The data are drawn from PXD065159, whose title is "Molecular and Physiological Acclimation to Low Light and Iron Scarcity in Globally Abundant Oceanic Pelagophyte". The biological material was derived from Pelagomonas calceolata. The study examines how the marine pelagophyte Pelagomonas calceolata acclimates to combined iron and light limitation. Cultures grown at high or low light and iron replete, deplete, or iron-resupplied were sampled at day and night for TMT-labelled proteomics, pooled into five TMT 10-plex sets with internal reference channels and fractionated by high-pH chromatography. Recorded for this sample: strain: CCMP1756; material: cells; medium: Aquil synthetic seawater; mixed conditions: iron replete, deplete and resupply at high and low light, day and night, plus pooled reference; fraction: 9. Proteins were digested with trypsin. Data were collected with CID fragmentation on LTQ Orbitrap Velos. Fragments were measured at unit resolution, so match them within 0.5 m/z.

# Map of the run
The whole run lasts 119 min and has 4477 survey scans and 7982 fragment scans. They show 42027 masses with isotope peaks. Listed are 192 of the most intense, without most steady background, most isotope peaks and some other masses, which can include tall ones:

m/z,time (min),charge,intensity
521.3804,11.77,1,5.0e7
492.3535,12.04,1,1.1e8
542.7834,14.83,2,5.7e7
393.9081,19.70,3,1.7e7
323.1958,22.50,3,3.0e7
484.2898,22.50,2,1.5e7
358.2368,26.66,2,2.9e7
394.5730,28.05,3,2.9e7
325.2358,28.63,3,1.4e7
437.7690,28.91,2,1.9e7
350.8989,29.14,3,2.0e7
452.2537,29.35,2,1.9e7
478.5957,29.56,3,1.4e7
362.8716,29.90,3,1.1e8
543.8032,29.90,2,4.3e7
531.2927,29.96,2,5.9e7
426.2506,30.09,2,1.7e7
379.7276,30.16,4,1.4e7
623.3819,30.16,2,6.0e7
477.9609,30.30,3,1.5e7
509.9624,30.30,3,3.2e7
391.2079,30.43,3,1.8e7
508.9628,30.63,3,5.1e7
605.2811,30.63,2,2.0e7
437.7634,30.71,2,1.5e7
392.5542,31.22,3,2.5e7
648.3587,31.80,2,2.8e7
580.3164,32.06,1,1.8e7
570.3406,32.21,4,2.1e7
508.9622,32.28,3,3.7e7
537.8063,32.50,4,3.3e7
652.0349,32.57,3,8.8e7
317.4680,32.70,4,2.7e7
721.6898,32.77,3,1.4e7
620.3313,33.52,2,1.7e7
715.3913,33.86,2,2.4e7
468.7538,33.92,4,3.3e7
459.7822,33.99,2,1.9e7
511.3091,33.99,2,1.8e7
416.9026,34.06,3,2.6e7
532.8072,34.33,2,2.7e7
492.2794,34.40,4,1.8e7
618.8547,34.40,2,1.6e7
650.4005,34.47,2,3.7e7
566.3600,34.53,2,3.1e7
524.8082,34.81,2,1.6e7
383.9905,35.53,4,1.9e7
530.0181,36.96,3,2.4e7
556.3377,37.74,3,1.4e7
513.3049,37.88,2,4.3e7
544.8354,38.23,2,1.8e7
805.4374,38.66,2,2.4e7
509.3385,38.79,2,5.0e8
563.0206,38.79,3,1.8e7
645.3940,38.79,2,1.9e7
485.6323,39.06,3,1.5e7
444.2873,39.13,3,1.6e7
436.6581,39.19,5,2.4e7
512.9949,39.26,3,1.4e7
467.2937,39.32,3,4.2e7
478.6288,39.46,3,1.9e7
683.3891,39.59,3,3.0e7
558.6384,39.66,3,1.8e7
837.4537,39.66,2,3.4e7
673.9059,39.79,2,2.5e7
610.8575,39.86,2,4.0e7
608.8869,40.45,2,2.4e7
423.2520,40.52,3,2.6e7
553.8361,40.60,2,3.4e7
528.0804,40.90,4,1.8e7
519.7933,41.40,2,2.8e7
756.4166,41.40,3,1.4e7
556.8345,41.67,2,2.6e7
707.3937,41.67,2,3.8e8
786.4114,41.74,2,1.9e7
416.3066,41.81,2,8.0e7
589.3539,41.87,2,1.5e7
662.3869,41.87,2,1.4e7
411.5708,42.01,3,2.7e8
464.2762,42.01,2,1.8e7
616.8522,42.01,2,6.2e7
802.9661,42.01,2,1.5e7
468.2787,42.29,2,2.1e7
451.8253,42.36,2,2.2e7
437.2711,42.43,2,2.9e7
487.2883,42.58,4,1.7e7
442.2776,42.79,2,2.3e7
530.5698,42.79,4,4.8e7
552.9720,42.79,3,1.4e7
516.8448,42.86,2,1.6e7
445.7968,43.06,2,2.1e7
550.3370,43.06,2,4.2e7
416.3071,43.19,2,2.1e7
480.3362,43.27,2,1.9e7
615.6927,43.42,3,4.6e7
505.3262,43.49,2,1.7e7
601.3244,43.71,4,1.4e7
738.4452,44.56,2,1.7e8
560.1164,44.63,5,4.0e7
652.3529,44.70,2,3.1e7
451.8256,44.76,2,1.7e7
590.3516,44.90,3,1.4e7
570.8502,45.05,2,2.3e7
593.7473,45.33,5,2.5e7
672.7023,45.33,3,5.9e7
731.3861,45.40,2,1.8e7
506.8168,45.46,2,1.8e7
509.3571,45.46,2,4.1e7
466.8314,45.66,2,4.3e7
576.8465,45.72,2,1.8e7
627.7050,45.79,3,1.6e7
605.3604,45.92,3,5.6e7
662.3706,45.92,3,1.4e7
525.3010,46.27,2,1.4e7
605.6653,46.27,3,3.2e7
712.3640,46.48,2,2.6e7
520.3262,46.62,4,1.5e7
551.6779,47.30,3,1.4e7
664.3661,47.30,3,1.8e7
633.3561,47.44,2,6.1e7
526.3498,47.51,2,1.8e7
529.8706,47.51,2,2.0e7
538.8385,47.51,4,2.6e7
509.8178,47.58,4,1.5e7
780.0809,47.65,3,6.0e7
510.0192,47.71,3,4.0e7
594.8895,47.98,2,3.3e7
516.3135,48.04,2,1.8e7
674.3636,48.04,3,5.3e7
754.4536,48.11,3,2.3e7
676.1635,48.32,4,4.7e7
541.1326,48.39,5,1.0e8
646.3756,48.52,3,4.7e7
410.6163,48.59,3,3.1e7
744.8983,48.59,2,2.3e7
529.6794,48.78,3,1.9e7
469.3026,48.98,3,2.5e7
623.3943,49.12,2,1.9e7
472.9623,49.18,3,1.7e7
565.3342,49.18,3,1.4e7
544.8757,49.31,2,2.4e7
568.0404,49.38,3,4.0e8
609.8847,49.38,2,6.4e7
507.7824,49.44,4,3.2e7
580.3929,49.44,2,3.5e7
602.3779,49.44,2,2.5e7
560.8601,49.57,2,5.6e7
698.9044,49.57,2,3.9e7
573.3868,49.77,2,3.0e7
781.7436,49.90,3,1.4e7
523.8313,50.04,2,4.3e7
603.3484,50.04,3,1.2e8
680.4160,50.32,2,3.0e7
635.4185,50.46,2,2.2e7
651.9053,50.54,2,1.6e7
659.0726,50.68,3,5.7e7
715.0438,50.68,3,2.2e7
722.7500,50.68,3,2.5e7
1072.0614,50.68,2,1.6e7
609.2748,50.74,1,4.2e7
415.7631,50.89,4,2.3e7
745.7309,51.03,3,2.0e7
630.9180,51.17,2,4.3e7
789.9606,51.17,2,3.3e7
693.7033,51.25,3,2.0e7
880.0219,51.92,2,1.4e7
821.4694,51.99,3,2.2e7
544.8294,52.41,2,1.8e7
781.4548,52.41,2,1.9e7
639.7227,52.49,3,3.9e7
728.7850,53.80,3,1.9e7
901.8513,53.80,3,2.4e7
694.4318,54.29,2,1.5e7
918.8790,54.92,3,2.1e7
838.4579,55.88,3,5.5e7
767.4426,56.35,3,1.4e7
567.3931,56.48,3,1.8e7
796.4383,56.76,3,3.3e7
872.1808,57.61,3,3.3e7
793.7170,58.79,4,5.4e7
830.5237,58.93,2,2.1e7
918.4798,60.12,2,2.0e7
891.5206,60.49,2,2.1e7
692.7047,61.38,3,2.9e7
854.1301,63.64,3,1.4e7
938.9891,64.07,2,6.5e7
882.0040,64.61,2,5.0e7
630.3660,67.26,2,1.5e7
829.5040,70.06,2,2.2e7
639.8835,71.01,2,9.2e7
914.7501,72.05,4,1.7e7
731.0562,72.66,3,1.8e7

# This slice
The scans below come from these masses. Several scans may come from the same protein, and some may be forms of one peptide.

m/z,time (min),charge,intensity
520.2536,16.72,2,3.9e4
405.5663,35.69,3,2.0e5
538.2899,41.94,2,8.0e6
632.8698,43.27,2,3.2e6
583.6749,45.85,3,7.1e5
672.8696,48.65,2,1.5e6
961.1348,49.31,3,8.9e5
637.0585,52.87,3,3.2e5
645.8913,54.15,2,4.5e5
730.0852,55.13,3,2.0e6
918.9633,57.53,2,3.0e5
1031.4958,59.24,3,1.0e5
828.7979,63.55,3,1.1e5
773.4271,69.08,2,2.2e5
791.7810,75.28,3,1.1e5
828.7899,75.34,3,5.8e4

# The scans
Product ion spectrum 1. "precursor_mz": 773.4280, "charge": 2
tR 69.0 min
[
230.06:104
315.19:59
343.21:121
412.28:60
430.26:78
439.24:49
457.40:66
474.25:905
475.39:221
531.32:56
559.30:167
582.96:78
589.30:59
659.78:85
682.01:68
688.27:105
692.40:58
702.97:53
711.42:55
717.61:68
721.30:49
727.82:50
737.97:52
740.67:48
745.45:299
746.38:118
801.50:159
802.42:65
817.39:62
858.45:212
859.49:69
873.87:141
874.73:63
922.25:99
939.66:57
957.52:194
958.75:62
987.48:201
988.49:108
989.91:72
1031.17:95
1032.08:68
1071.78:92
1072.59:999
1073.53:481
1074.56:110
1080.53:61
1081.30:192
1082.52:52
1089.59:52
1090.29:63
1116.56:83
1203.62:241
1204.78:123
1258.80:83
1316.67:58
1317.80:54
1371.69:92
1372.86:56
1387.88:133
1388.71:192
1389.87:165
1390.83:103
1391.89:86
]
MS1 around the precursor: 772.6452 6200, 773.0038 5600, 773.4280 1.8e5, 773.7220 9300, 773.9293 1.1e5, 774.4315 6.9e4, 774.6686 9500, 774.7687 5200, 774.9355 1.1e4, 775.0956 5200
Best hit: [+229.1629]-LSEGELVDWLR
Estimated confidence: confident, 99%
Peak annotations: {"y3": 474.25, "y4": 589.30, "y5": 688.27, "y6": 801.50, "y8": 987.48, "y9": 1116.56, "y10": 1203.62, "b1": 343.21, "b2": 430.26, "b3": 559.30, "b5": 745.45, "b6": 858.45, "b7": 957.52, "b8": 1072.59, "b10": 1371.69, "b2-H2O": 412.28, "b7-H2O": 939.66, "a1": 315.19, "a3": 531.32, "y3 M+1": 475.39, "b5 M+1": 746.38, "y6 M+1": 802.42, "b6 M+1": 859.49, "y8 M+1": 988.49, "b8 M+1": 1073.53, "y10 M+1": 1204.78, "b10 M+1": 1372.86}

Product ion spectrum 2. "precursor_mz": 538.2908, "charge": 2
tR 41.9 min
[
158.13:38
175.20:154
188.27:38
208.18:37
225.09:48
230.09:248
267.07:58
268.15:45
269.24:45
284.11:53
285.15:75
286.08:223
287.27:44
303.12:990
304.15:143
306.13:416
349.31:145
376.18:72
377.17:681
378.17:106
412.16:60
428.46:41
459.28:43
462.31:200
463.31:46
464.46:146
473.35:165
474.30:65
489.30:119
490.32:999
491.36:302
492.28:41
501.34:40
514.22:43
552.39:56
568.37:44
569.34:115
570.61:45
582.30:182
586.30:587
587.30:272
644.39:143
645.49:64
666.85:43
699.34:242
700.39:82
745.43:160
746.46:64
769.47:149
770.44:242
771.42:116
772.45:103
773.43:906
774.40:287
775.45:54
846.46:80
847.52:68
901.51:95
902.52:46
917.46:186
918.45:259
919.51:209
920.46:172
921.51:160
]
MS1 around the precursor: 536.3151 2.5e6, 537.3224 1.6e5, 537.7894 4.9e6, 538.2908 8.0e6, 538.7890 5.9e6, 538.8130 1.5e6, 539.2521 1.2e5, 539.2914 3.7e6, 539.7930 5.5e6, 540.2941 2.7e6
Best hit: unidentified

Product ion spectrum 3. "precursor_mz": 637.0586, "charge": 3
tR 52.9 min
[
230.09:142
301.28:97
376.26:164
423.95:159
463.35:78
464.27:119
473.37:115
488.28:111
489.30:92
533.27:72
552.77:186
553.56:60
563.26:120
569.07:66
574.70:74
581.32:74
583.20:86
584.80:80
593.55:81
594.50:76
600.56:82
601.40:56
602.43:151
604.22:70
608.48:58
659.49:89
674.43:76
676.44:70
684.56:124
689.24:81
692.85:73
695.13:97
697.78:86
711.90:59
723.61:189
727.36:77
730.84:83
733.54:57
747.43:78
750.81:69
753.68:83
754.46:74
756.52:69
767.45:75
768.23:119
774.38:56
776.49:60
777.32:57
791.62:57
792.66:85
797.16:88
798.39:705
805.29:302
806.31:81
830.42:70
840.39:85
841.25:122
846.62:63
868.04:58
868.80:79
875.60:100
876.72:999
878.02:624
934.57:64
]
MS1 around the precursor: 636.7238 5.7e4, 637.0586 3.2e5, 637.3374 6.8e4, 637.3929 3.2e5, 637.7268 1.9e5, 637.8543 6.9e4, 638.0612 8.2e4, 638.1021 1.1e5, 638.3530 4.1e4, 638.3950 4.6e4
Best hit: [+229.1629]-AYVLEEELK[+229.1629]K[+229.1629]
Estimated confidence: confident, 99%
Peak annotations: {"y1": 376.26, "y2": 733.54, "y3": 846.62, "y3 2+": 423.95, "y4 2+": 488.28, "y5 2+": 552.77, "y8 2+": 723.61, "b1": 301.28, "b2": 464.27, "b3": 563.26, "b4": 676.44, "b6": 934.57, "b9 2+": 767.45, "y9 2+ or b5": 805.29}

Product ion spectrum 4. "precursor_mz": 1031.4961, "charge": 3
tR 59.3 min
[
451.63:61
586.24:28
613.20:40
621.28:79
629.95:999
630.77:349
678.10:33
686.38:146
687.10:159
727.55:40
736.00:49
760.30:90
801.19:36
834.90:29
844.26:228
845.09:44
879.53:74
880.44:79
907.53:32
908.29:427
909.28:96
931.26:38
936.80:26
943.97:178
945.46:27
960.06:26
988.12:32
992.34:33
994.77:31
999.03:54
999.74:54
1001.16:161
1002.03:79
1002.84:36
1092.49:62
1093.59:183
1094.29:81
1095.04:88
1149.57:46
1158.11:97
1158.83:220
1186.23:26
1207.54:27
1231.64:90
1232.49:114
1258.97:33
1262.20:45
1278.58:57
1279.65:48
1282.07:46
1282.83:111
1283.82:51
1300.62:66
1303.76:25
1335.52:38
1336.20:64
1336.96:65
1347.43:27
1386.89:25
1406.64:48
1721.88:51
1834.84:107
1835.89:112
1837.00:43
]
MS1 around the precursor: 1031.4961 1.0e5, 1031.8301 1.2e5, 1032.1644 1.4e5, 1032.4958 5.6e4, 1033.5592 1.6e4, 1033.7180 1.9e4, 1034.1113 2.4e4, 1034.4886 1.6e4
Best hit: [+42.0106]-GDADETFENADAGASEVIPMEAGQIRK[+229.1629]
Estimated confidence: confident, 99%
Peak annotations: {"y9 2+": 629.95, "y10 2+": 686.38, "y11 2+": 736.00, "y13 2+": 844.26, "y14 2+": 879.53, "y15 2+": 908.29, "y16 2+": 943.97, "y17 2+": 1001.16, "y19 2+": 1093.59, "y20 2+": 1158.11, "y21 2+": 1231.64, "y22 2+": 1282.07, "b10": 1092.49, "b11": 1207.54, "b12": 1278.58, "b13": 1335.52, "b14": 1406.64, "b17": 1721.88, "b18": 1834.84, "b6-H2O": 613.20, "b7-H2O": 760.30, "b12 M+1": 1279.65, "b18 M+1": 1835.89}

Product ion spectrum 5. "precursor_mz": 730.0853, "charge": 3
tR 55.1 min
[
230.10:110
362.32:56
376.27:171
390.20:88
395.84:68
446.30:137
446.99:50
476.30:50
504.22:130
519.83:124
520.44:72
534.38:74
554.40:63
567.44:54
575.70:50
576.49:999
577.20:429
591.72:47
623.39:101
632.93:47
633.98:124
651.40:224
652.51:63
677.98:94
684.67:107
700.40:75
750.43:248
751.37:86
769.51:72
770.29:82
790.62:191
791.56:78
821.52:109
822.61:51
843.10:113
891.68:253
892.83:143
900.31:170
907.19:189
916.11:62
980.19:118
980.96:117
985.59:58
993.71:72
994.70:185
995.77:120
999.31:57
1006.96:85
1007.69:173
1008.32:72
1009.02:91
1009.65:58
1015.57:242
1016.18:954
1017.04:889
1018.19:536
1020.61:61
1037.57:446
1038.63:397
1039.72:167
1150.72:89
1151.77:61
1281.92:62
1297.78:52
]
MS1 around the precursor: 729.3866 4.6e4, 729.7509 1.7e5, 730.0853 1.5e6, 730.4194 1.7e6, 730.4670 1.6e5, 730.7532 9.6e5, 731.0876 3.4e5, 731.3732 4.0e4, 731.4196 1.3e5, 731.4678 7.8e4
Best hit: [+229.1629]-C[+57.0215]NFVATDIFTGK[+229.1629]K[+229.1629]
Estimated confidence: confident, 99%
Peak annotations: {"y1": 376.27, "y3": 790.62, "y3 2+": 395.84, "y4": 891.68, "y4 2+": 446.30, "y6 2+": 576.49, "y7 2+": 633.98, "y8 2+": 684.67, "y10 2+": 769.51, "y11 2+": 843.10, "y12 2+": 900.31, "b1": 390.20, "b2": 504.22, "b3": 651.40, "b4": 750.43, "b5": 821.52, "b7": 1037.57, "b8": 1150.72, "b9": 1297.78, "b12 2+": 907.19, "a1": 362.32, "a2": 476.30, "a3": 623.39, "b3 M+1": 652.51, "b4 M+1": 751.37, "y3 M+1": 791.56, "b5 M+1": 822.61, "y4 M+1": 892.83}

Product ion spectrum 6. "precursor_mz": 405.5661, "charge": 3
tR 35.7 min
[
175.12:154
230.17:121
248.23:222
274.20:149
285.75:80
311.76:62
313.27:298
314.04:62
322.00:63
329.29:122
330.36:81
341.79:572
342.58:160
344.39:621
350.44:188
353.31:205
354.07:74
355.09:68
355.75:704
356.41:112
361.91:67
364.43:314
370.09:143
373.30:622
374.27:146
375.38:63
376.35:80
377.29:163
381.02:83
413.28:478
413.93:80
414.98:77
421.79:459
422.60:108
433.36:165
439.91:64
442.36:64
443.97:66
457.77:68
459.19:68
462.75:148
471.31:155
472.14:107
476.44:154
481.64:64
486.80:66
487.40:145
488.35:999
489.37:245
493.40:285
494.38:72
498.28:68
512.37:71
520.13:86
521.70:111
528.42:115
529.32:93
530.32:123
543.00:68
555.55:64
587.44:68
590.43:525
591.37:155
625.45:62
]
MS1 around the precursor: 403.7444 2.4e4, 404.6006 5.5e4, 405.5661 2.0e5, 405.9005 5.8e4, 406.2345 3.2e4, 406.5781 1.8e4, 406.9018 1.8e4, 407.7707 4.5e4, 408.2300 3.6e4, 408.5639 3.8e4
Best hit: [+229.1629]-VFNHDVVR
Estimated confidence: confident, 99%
Peak annotations: {"y1": 175.12, "y2": 274.20, "y3": 373.30, "y4": 488.35, "y5": 625.45, "y5 2+": 313.27, "y7 2+": 443.97, "b1": 329.29, "b2": 476.44, "b3": 590.43, "b4 2+": 364.43, "b5 2+": 421.79, "b6 2+ or y4-NH3": 471.31, "y3 M+1": 374.27, "y4 M+1": 489.37, "b3 M+1": 591.37}

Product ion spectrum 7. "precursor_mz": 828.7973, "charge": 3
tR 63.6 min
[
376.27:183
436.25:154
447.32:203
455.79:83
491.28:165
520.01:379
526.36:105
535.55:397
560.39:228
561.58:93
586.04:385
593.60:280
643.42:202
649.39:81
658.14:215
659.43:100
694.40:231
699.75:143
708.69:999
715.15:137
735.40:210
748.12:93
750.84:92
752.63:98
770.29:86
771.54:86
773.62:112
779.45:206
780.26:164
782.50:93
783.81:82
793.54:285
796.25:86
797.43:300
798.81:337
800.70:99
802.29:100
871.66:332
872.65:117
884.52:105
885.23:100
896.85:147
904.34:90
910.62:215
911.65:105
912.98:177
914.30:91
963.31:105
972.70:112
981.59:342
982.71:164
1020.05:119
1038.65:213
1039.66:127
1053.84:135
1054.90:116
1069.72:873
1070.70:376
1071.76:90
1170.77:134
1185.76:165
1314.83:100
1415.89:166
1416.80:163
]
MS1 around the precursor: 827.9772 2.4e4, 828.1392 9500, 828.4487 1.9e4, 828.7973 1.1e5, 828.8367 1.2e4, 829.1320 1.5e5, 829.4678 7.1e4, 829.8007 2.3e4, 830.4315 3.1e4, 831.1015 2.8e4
Best hit: [+229.1629]-ALNDPGLAGFETPTPDVLAK[+229.1629]
Estimated confidence: confident, 99%
Peak annotations: {"y1": 376.27, "y2": 447.32, "y3": 560.39, "y4": 659.43, "y6": 871.66, "y7": 972.70, "y8": 1069.72, "y8 2+": 535.55, "y9": 1170.77, "y9 2+": 586.04, "y12 2+": 752.63, "b4": 643.42, "b6": 797.43, "b7": 910.62, "b8": 981.59, "b9": 1038.65, "b9 2+": 520.01, "b10": 1185.76, "b10 2+": 593.60, "b11": 1314.83, "b11 2+": 658.14, "b12": 1415.89, "b12 2+": 708.69, "b17 2+": 963.31, "b13-H2O 2+": 748.12, "b14-H2O 2+": 798.81, "y3 M+1": 561.58, "y6 M+1": 872.65, "b7 M+1": 911.65, "b8 M+1": 982.71, "b9 M+1": 1039.66, "y8 M+1": 1070.70, "b12 M+1": 1416.80}

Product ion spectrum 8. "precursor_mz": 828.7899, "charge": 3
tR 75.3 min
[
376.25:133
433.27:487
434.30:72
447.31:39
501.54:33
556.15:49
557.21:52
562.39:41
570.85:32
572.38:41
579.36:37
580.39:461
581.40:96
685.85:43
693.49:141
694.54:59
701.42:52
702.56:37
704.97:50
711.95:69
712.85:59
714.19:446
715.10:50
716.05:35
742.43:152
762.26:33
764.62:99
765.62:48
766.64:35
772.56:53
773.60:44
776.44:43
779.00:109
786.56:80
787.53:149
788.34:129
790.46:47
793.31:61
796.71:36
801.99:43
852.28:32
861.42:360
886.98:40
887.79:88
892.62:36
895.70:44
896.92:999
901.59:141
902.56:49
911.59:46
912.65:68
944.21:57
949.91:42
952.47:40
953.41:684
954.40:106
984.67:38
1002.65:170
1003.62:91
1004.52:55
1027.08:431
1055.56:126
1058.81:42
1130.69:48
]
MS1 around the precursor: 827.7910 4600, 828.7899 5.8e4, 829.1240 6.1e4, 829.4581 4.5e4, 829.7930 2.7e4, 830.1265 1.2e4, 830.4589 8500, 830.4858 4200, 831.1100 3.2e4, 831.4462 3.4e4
Best hit: [+229.1629]-ASIAEAETPQQAFFALFGK[+229.1629]
Estimated confidence: confident, 99%
Peak annotations: {"y1": 376.25, "y2": 433.27, "y3": 580.39, "y4": 693.49, "y5": 764.62, "y6": 911.59, "y7": 1058.81, "y14 2+": 892.62, "b4": 572.38, "b5": 701.42, "b6": 772.56, "b7": 901.59, "b8": 1002.65, "b12 2+": 714.19, "b13 2+": 787.53, "b14 2+": 861.42, "b15 2+": 896.92, "b16 2+": 953.41, "y3-H2O": 562.39, "b15-H2O 2+": 887.79, "y2 M+1": 434.30, "y3 M+1": 581.40, "y4 M+1": 694.54, "y5 M+1": 765.62, "b7 M+1": 902.56, "b8 M+1": 1003.62}

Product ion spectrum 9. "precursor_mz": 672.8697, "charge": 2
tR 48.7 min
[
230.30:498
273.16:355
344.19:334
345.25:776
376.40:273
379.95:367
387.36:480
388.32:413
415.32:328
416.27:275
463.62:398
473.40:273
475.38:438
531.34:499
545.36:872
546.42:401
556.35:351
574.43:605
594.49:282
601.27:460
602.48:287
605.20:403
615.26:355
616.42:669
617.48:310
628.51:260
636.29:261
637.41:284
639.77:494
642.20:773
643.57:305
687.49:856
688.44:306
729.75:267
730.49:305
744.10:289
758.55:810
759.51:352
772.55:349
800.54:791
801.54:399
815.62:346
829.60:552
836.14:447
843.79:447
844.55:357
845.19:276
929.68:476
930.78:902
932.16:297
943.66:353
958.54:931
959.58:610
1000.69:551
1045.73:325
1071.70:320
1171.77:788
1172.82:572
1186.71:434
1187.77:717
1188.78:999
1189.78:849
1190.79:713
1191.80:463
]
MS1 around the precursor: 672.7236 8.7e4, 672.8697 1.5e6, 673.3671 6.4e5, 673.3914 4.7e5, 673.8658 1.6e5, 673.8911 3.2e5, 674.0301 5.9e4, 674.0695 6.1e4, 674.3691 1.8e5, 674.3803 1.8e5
Best hit: [+229.1629]-DAEAAAAELVR
Estimated confidence: confident, 99%
Peak annotations: {"y3": 387.36, "y8": 800.54, "y9": 929.68, "y10": 1000.69, "b1": 345.25, "b3": 545.36, "b4": 616.42, "b5": 687.49, "b6": 758.55, "b7": 829.60, "b8": 958.54, "b9": 1071.70, "b3 M+1": 546.42, "b4 M+1": 617.48, "b5 M+1": 688.44, "b6 M+1": 759.51, "y8 M+1": 801.54, "b8 M+1": 959.58}

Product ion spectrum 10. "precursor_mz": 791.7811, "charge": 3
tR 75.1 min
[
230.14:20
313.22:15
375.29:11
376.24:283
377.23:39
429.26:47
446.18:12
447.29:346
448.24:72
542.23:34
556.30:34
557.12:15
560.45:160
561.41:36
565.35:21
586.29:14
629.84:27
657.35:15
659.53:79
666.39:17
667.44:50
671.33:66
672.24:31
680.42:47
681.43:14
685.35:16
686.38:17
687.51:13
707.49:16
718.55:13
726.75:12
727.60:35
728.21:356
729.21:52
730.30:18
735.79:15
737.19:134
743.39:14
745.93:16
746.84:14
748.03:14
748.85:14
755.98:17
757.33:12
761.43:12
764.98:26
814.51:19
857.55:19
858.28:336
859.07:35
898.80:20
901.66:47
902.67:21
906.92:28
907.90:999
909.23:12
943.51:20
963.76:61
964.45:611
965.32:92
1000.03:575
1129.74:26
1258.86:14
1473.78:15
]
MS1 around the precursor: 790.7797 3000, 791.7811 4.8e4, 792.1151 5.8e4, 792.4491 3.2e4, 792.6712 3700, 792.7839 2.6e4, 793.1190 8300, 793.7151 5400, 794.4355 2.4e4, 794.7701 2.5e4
Best hit: [+229.1629]-ANEAAGAESVETILEVLAK[+229.1629]
Estimated confidence: confident, 99%
Peak annotations: {"y1": 376.24, "y2": 447.29, "y3": 560.45, "y4": 659.53, "y6": 901.66, "b8": 943.51, "b10": 1129.74, "b10 2+": 565.35, "b11 2+": 629.84, "b12 2+": 680.42, "b13 2+": 737.19, "b15 2+": 858.28, "b16 2+": 907.90, "b17 2+": 964.45, "b18 2+": 1000.03, "y2-H2O": 429.26, "b10-H2O 2+": 556.30, "b12-H2O 2+": 671.33, "b13-H2O 2+": 728.21, "y1 M+1": 377.23, "y2 M+1": 448.24, "y3 M+1": 561.41, "y6 M+1": 902.67}

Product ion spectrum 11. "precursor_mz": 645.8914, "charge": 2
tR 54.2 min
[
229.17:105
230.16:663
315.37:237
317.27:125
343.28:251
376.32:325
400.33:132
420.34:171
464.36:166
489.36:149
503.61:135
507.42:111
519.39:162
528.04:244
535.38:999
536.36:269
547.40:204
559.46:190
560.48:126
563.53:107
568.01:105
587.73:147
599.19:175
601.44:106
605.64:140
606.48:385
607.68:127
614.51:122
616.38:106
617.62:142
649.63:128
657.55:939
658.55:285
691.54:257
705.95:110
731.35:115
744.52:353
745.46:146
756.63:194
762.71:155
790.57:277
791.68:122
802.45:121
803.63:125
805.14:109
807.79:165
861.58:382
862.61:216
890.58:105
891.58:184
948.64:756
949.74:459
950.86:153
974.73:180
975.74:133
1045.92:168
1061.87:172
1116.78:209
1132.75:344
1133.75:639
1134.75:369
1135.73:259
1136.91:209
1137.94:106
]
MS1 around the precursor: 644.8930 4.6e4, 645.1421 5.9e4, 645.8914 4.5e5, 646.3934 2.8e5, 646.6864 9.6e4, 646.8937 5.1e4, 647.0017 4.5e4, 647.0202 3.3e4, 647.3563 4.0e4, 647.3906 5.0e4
Best hit: [+229.1629]-IGFSGVALAAR
Estimated confidence: confident, 99%
Peak annotations: {"y3": 317.27, "y7": 657.55, "y8": 744.52, "y9": 891.58, "y10": 948.64, "b1": 343.28, "b2": 400.33, "b3": 547.40, "b5": 691.54, "b6": 790.57, "b7": 861.58, "b8": 974.73, "b10": 1116.78, "y2-NH3": 229.17, "b4-H2O": 616.38, "a1": 315.37, "a3": 519.39, "a4": 606.48, "y7 M+1": 658.55, "y8 M+1": 745.46, "b6 M+1": 791.68, "b7 M+1": 862.61, "y10 M+1": 949.74, "b8 M+1": 975.74}

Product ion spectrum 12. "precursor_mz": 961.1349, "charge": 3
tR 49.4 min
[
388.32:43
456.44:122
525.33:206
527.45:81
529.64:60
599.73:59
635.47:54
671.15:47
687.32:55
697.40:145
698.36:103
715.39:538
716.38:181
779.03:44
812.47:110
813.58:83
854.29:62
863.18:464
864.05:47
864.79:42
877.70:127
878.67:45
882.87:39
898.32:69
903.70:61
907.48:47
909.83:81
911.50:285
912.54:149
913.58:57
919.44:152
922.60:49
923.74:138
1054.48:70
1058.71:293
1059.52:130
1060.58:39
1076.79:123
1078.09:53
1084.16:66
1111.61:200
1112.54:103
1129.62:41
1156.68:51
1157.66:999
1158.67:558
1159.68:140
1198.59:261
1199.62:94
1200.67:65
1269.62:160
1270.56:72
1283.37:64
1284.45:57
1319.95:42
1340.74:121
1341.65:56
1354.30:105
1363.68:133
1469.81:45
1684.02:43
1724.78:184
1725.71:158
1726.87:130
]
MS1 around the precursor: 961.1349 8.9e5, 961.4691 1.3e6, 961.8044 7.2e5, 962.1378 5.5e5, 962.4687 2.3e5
Best hit: [+229.1629]-DQNGAPVFVPASEAASGLEDGDHAAAR
Estimated confidence: confident, 99%
Peak annotations: {"y4": 388.32, "y5": 525.33, "y7": 697.40, "y10": 1054.48, "y11": 1111.61, "y12": 1198.59, "y12 2+": 599.73, "y13": 1269.62, "y13 2+": 635.47, "y14": 1340.74, "y14 2+": 671.15, "y15": 1469.81, "y16 2+": 779.03, "y18": 1724.78, "y18 2+": 863.18, "b5": 715.39, "b7": 911.50, "b7 2+": 456.44, "b8": 1058.71, "b9": 1157.66, "b15": 1684.02, "b24 2+": 1283.37, "b26 2+": 1354.30, "a9": 1129.62, "b6 or y8": 812.47, "b5 M+1": 716.38, "b8 M+1": 1059.52, "y11 M+1": 1112.54, "b9 M+1": 1158.67, "y12 M+1": 1199.62, "y13 M+1": 1270.56, "y14 M+1": 1341.65, "y18 M+1": 1725.71}

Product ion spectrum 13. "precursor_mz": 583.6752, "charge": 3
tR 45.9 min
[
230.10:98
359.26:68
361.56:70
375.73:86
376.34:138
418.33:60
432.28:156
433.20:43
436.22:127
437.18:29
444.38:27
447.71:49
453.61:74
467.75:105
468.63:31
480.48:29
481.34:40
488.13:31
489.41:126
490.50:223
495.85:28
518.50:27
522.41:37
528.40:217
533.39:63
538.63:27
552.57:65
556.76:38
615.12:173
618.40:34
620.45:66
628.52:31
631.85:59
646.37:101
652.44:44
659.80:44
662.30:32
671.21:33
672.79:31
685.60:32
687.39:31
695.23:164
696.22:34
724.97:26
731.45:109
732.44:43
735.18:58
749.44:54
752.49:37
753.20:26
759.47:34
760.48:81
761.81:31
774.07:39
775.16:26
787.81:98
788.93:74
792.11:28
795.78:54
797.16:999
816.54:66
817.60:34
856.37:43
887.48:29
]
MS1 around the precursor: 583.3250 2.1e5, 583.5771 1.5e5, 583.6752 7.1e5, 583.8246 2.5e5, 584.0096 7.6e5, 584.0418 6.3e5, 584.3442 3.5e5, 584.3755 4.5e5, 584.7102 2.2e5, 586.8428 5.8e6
Best hit: [+229.1629]-MATILSGEK[+229.1629]NAR
Estimated confidence: probable, 95%
Peak annotations: {"y7 2+": 495.85, "y11 2+": 695.23, "b2": 432.28, "b3": 533.39, "b4": 646.37, "b5": 759.47, "b11 2+": 787.81, "a5": 731.45, "b2 M+1": 433.20}

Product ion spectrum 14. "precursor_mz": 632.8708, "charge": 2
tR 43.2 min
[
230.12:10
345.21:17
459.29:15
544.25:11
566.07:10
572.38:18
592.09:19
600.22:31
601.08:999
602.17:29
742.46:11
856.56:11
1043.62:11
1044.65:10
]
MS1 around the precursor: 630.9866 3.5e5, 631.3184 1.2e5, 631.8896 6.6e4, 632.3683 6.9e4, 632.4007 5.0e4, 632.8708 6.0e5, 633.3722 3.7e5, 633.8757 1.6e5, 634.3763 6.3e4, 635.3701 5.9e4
Best hit: [+229.1629]-DGGLGLM[+15.9949]K[+229.1629]
Estimated confidence: probable, 90%
Peak annotations: {"b1": 345.21, "b3": 459.29, "b4": 572.38, "b6": 742.46}

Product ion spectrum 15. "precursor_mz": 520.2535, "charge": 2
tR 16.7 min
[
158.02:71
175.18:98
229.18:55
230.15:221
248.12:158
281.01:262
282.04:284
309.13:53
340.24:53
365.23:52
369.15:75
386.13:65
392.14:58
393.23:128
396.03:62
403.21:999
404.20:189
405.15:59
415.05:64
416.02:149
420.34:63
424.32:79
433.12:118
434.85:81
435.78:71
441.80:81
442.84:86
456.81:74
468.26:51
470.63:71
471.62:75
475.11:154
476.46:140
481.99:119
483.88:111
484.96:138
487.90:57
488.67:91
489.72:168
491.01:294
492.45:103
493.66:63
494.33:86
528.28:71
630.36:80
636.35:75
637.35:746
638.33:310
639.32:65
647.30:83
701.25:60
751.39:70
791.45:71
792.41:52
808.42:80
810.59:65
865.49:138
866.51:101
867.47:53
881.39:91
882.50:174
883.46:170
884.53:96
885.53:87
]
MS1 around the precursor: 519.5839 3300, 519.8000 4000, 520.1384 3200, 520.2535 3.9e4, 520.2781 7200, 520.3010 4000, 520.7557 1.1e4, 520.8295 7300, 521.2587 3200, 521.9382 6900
Best hit: [+229.1629]-YEDGGGGR
Estimated confidence: possible, 60%
Peak annotations: {"y1": 175.18, "y5": 403.21, "y7": 647.30, "b1": 393.23, "b3": 637.35, "b5": 751.39, "b6": 808.42, "b7": 865.49, "y5-NH3": 386.13, "a1": 365.23, "a2": 494.33, "y5 M+1": 404.20, "b3 M+1": 638.33}

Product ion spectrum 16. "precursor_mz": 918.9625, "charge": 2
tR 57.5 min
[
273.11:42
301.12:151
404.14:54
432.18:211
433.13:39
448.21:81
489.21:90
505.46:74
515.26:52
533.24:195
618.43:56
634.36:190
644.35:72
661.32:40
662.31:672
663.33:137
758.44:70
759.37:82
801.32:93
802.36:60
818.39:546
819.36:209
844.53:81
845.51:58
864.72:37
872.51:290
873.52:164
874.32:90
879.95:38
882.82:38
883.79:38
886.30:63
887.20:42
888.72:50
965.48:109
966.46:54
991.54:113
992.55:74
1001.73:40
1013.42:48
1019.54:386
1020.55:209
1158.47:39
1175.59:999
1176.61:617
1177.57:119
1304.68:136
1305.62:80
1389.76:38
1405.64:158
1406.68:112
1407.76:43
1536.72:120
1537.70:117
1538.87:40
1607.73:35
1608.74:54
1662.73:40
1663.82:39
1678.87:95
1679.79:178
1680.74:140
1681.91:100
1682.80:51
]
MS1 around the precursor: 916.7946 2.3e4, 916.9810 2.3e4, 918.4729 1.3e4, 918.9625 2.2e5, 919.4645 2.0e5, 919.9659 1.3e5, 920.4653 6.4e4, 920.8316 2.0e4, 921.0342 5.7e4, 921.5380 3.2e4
Best hit: [+229.1629]-AMTEPLFPGSELC[+57.0215]R
Estimated confidence: confident, 99%
Peak annotations: {"y3": 448.21, "y7": 818.39, "y8": 965.48, "y10": 1175.59, "y11": 1304.68, "y12": 1405.64, "y13": 1536.72, "b1": 301.12, "b2": 432.18, "b3": 533.24, "b4": 662.31, "b5": 759.37, "b6": 872.51, "b7": 1019.54, "b11": 1389.76, "b13": 1662.73, "y7-NH3": 801.32, "y10-NH3": 1158.47, "b3-H2O": 515.26, "b4-H2O": 644.35, "a1": 273.11, "a2": 404.14, "a4": 634.36, "a6": 844.53, "a7": 991.54, "b2 M+1": 433.13, "b4 M+1": 663.33, "y7-NH3 M+1": 802.36, "y7 M+1": 819.36, "b6 M+1": 873.52, "y8 M+1": 966.46, "b7 M+1": 1020.55, "y10 M+1": 1176.61, "y11 M+1": 1305.62, "y12 M+1": 1406.68, "y13 M+1": 1537.70, "b13 M+1": 1663.82}

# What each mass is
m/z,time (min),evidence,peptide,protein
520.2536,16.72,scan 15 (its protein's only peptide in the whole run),[+229.1629]-YEDGGGGR (uncertain),"phosphoglycerate dehydrogenase (A0A8J2WTA7), if the peptide is right (rests on one peptide)"
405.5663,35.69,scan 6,[+229.1629]-VFNHDVVR,Prefoldin subunit 3 (A0A7S3ZVB0)
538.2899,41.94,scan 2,unassigned,-
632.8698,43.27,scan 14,[+229.1629]-DGGLGLM[+15.9949]K[+229.1629],Thioredoxin domain-containing protein (A0A8J2SHJ8)
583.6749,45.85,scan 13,[+229.1629]-MATILSGEK[+229.1629]NAR,Prefoldin subunit 3 (A0A7S3ZVB0)
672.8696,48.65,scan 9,[+229.1629]-DAEAAAAELVR,Uncharacterized protein (A0A8J2SRD3)
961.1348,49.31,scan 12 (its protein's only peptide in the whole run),[+229.1629]-DQNGAPVFVPASEAASGLEDGDHAAAR,Uncharacterized protein (A0A8J2X3S3) (rests on one peptide)
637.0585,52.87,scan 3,[+229.1629]-AYVLEEELK[+229.1629]K[+229.1629],Uncharacterized protein (A0A8J2SRD3)
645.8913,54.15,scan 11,[+229.1629]-IGFSGVALAAR,Thioredoxin domain-containing protein (A0A8J2SHJ8)
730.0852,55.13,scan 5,[+229.1629]-C[+57.0215]NFVATDIFTGK[+229.1629]K[+229.1629],Eukaryotic translation initiation factor 5A (A0A8J2SNG6)
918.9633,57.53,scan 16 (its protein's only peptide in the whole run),[+229.1629]-AMTEPLFPGSELC[+57.0215]R,SAP domain-containing protein (A0A8J2WVG9) (rests on one peptide)
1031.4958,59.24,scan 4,[+42.0106]-GDADETFENADAGASEVIPMEAGQIRK[+229.1629],Eukaryotic translation initiation factor 5A (A0A8J2SNG6)
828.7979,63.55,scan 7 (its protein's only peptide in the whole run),[+229.1629]-ALNDPGLAGFETPTPDVLAK[+229.1629],Cullin family profile domain-containing protein (A0A8J2SCX2) (rests on one peptide)
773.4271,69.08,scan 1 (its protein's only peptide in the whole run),[+229.1629]-LSEGELVDWLR,Uncharacterized protein (A0A7S4E694) (rests on one peptide)
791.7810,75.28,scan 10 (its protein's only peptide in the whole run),[+229.1629]-ANEAAGAESVETILEVLAK[+229.1629],MINDY4 N-terminal dimerisation domain-containing protein (A0A8J2WZQ8) (rests on one peptide)
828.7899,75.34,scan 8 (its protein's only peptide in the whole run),[+229.1629]-ASIAEAETPQQAFFALFGK[+229.1629],DUF1995 domain-containing protein (A0A8J2X1V1) (rests on one peptide)

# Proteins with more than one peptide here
- Scans 3 and 9: 2 peptides of Uncharacterized protein (PECAL_3P27060, A0A8J2SRD3). These scans cover residues 149-159 and 232-241 of its 422 residues.
- Scans 4 and 5: 2 peptides of Eukaryotic translation initiation factor 5A (PECAL_3P04850, A0A8J2SNG6). These scans cover residues 2-28 and 57-69 of its 158 residues.
- Scans 6 and 13: 2 peptides of Prefoldin subunit 3 (PCAL00307_LOCUS10435, A0A7S3ZVB0). These scans cover residues 32-43 and 199-206 of its 216 residues.
- Scans 11 and 14: 2 peptides of Thioredoxin domain-containing protein (PECAL_3P27390, A0A8J2SHJ8). These scans cover residues 273-283 and 429-436 of its 450 residues.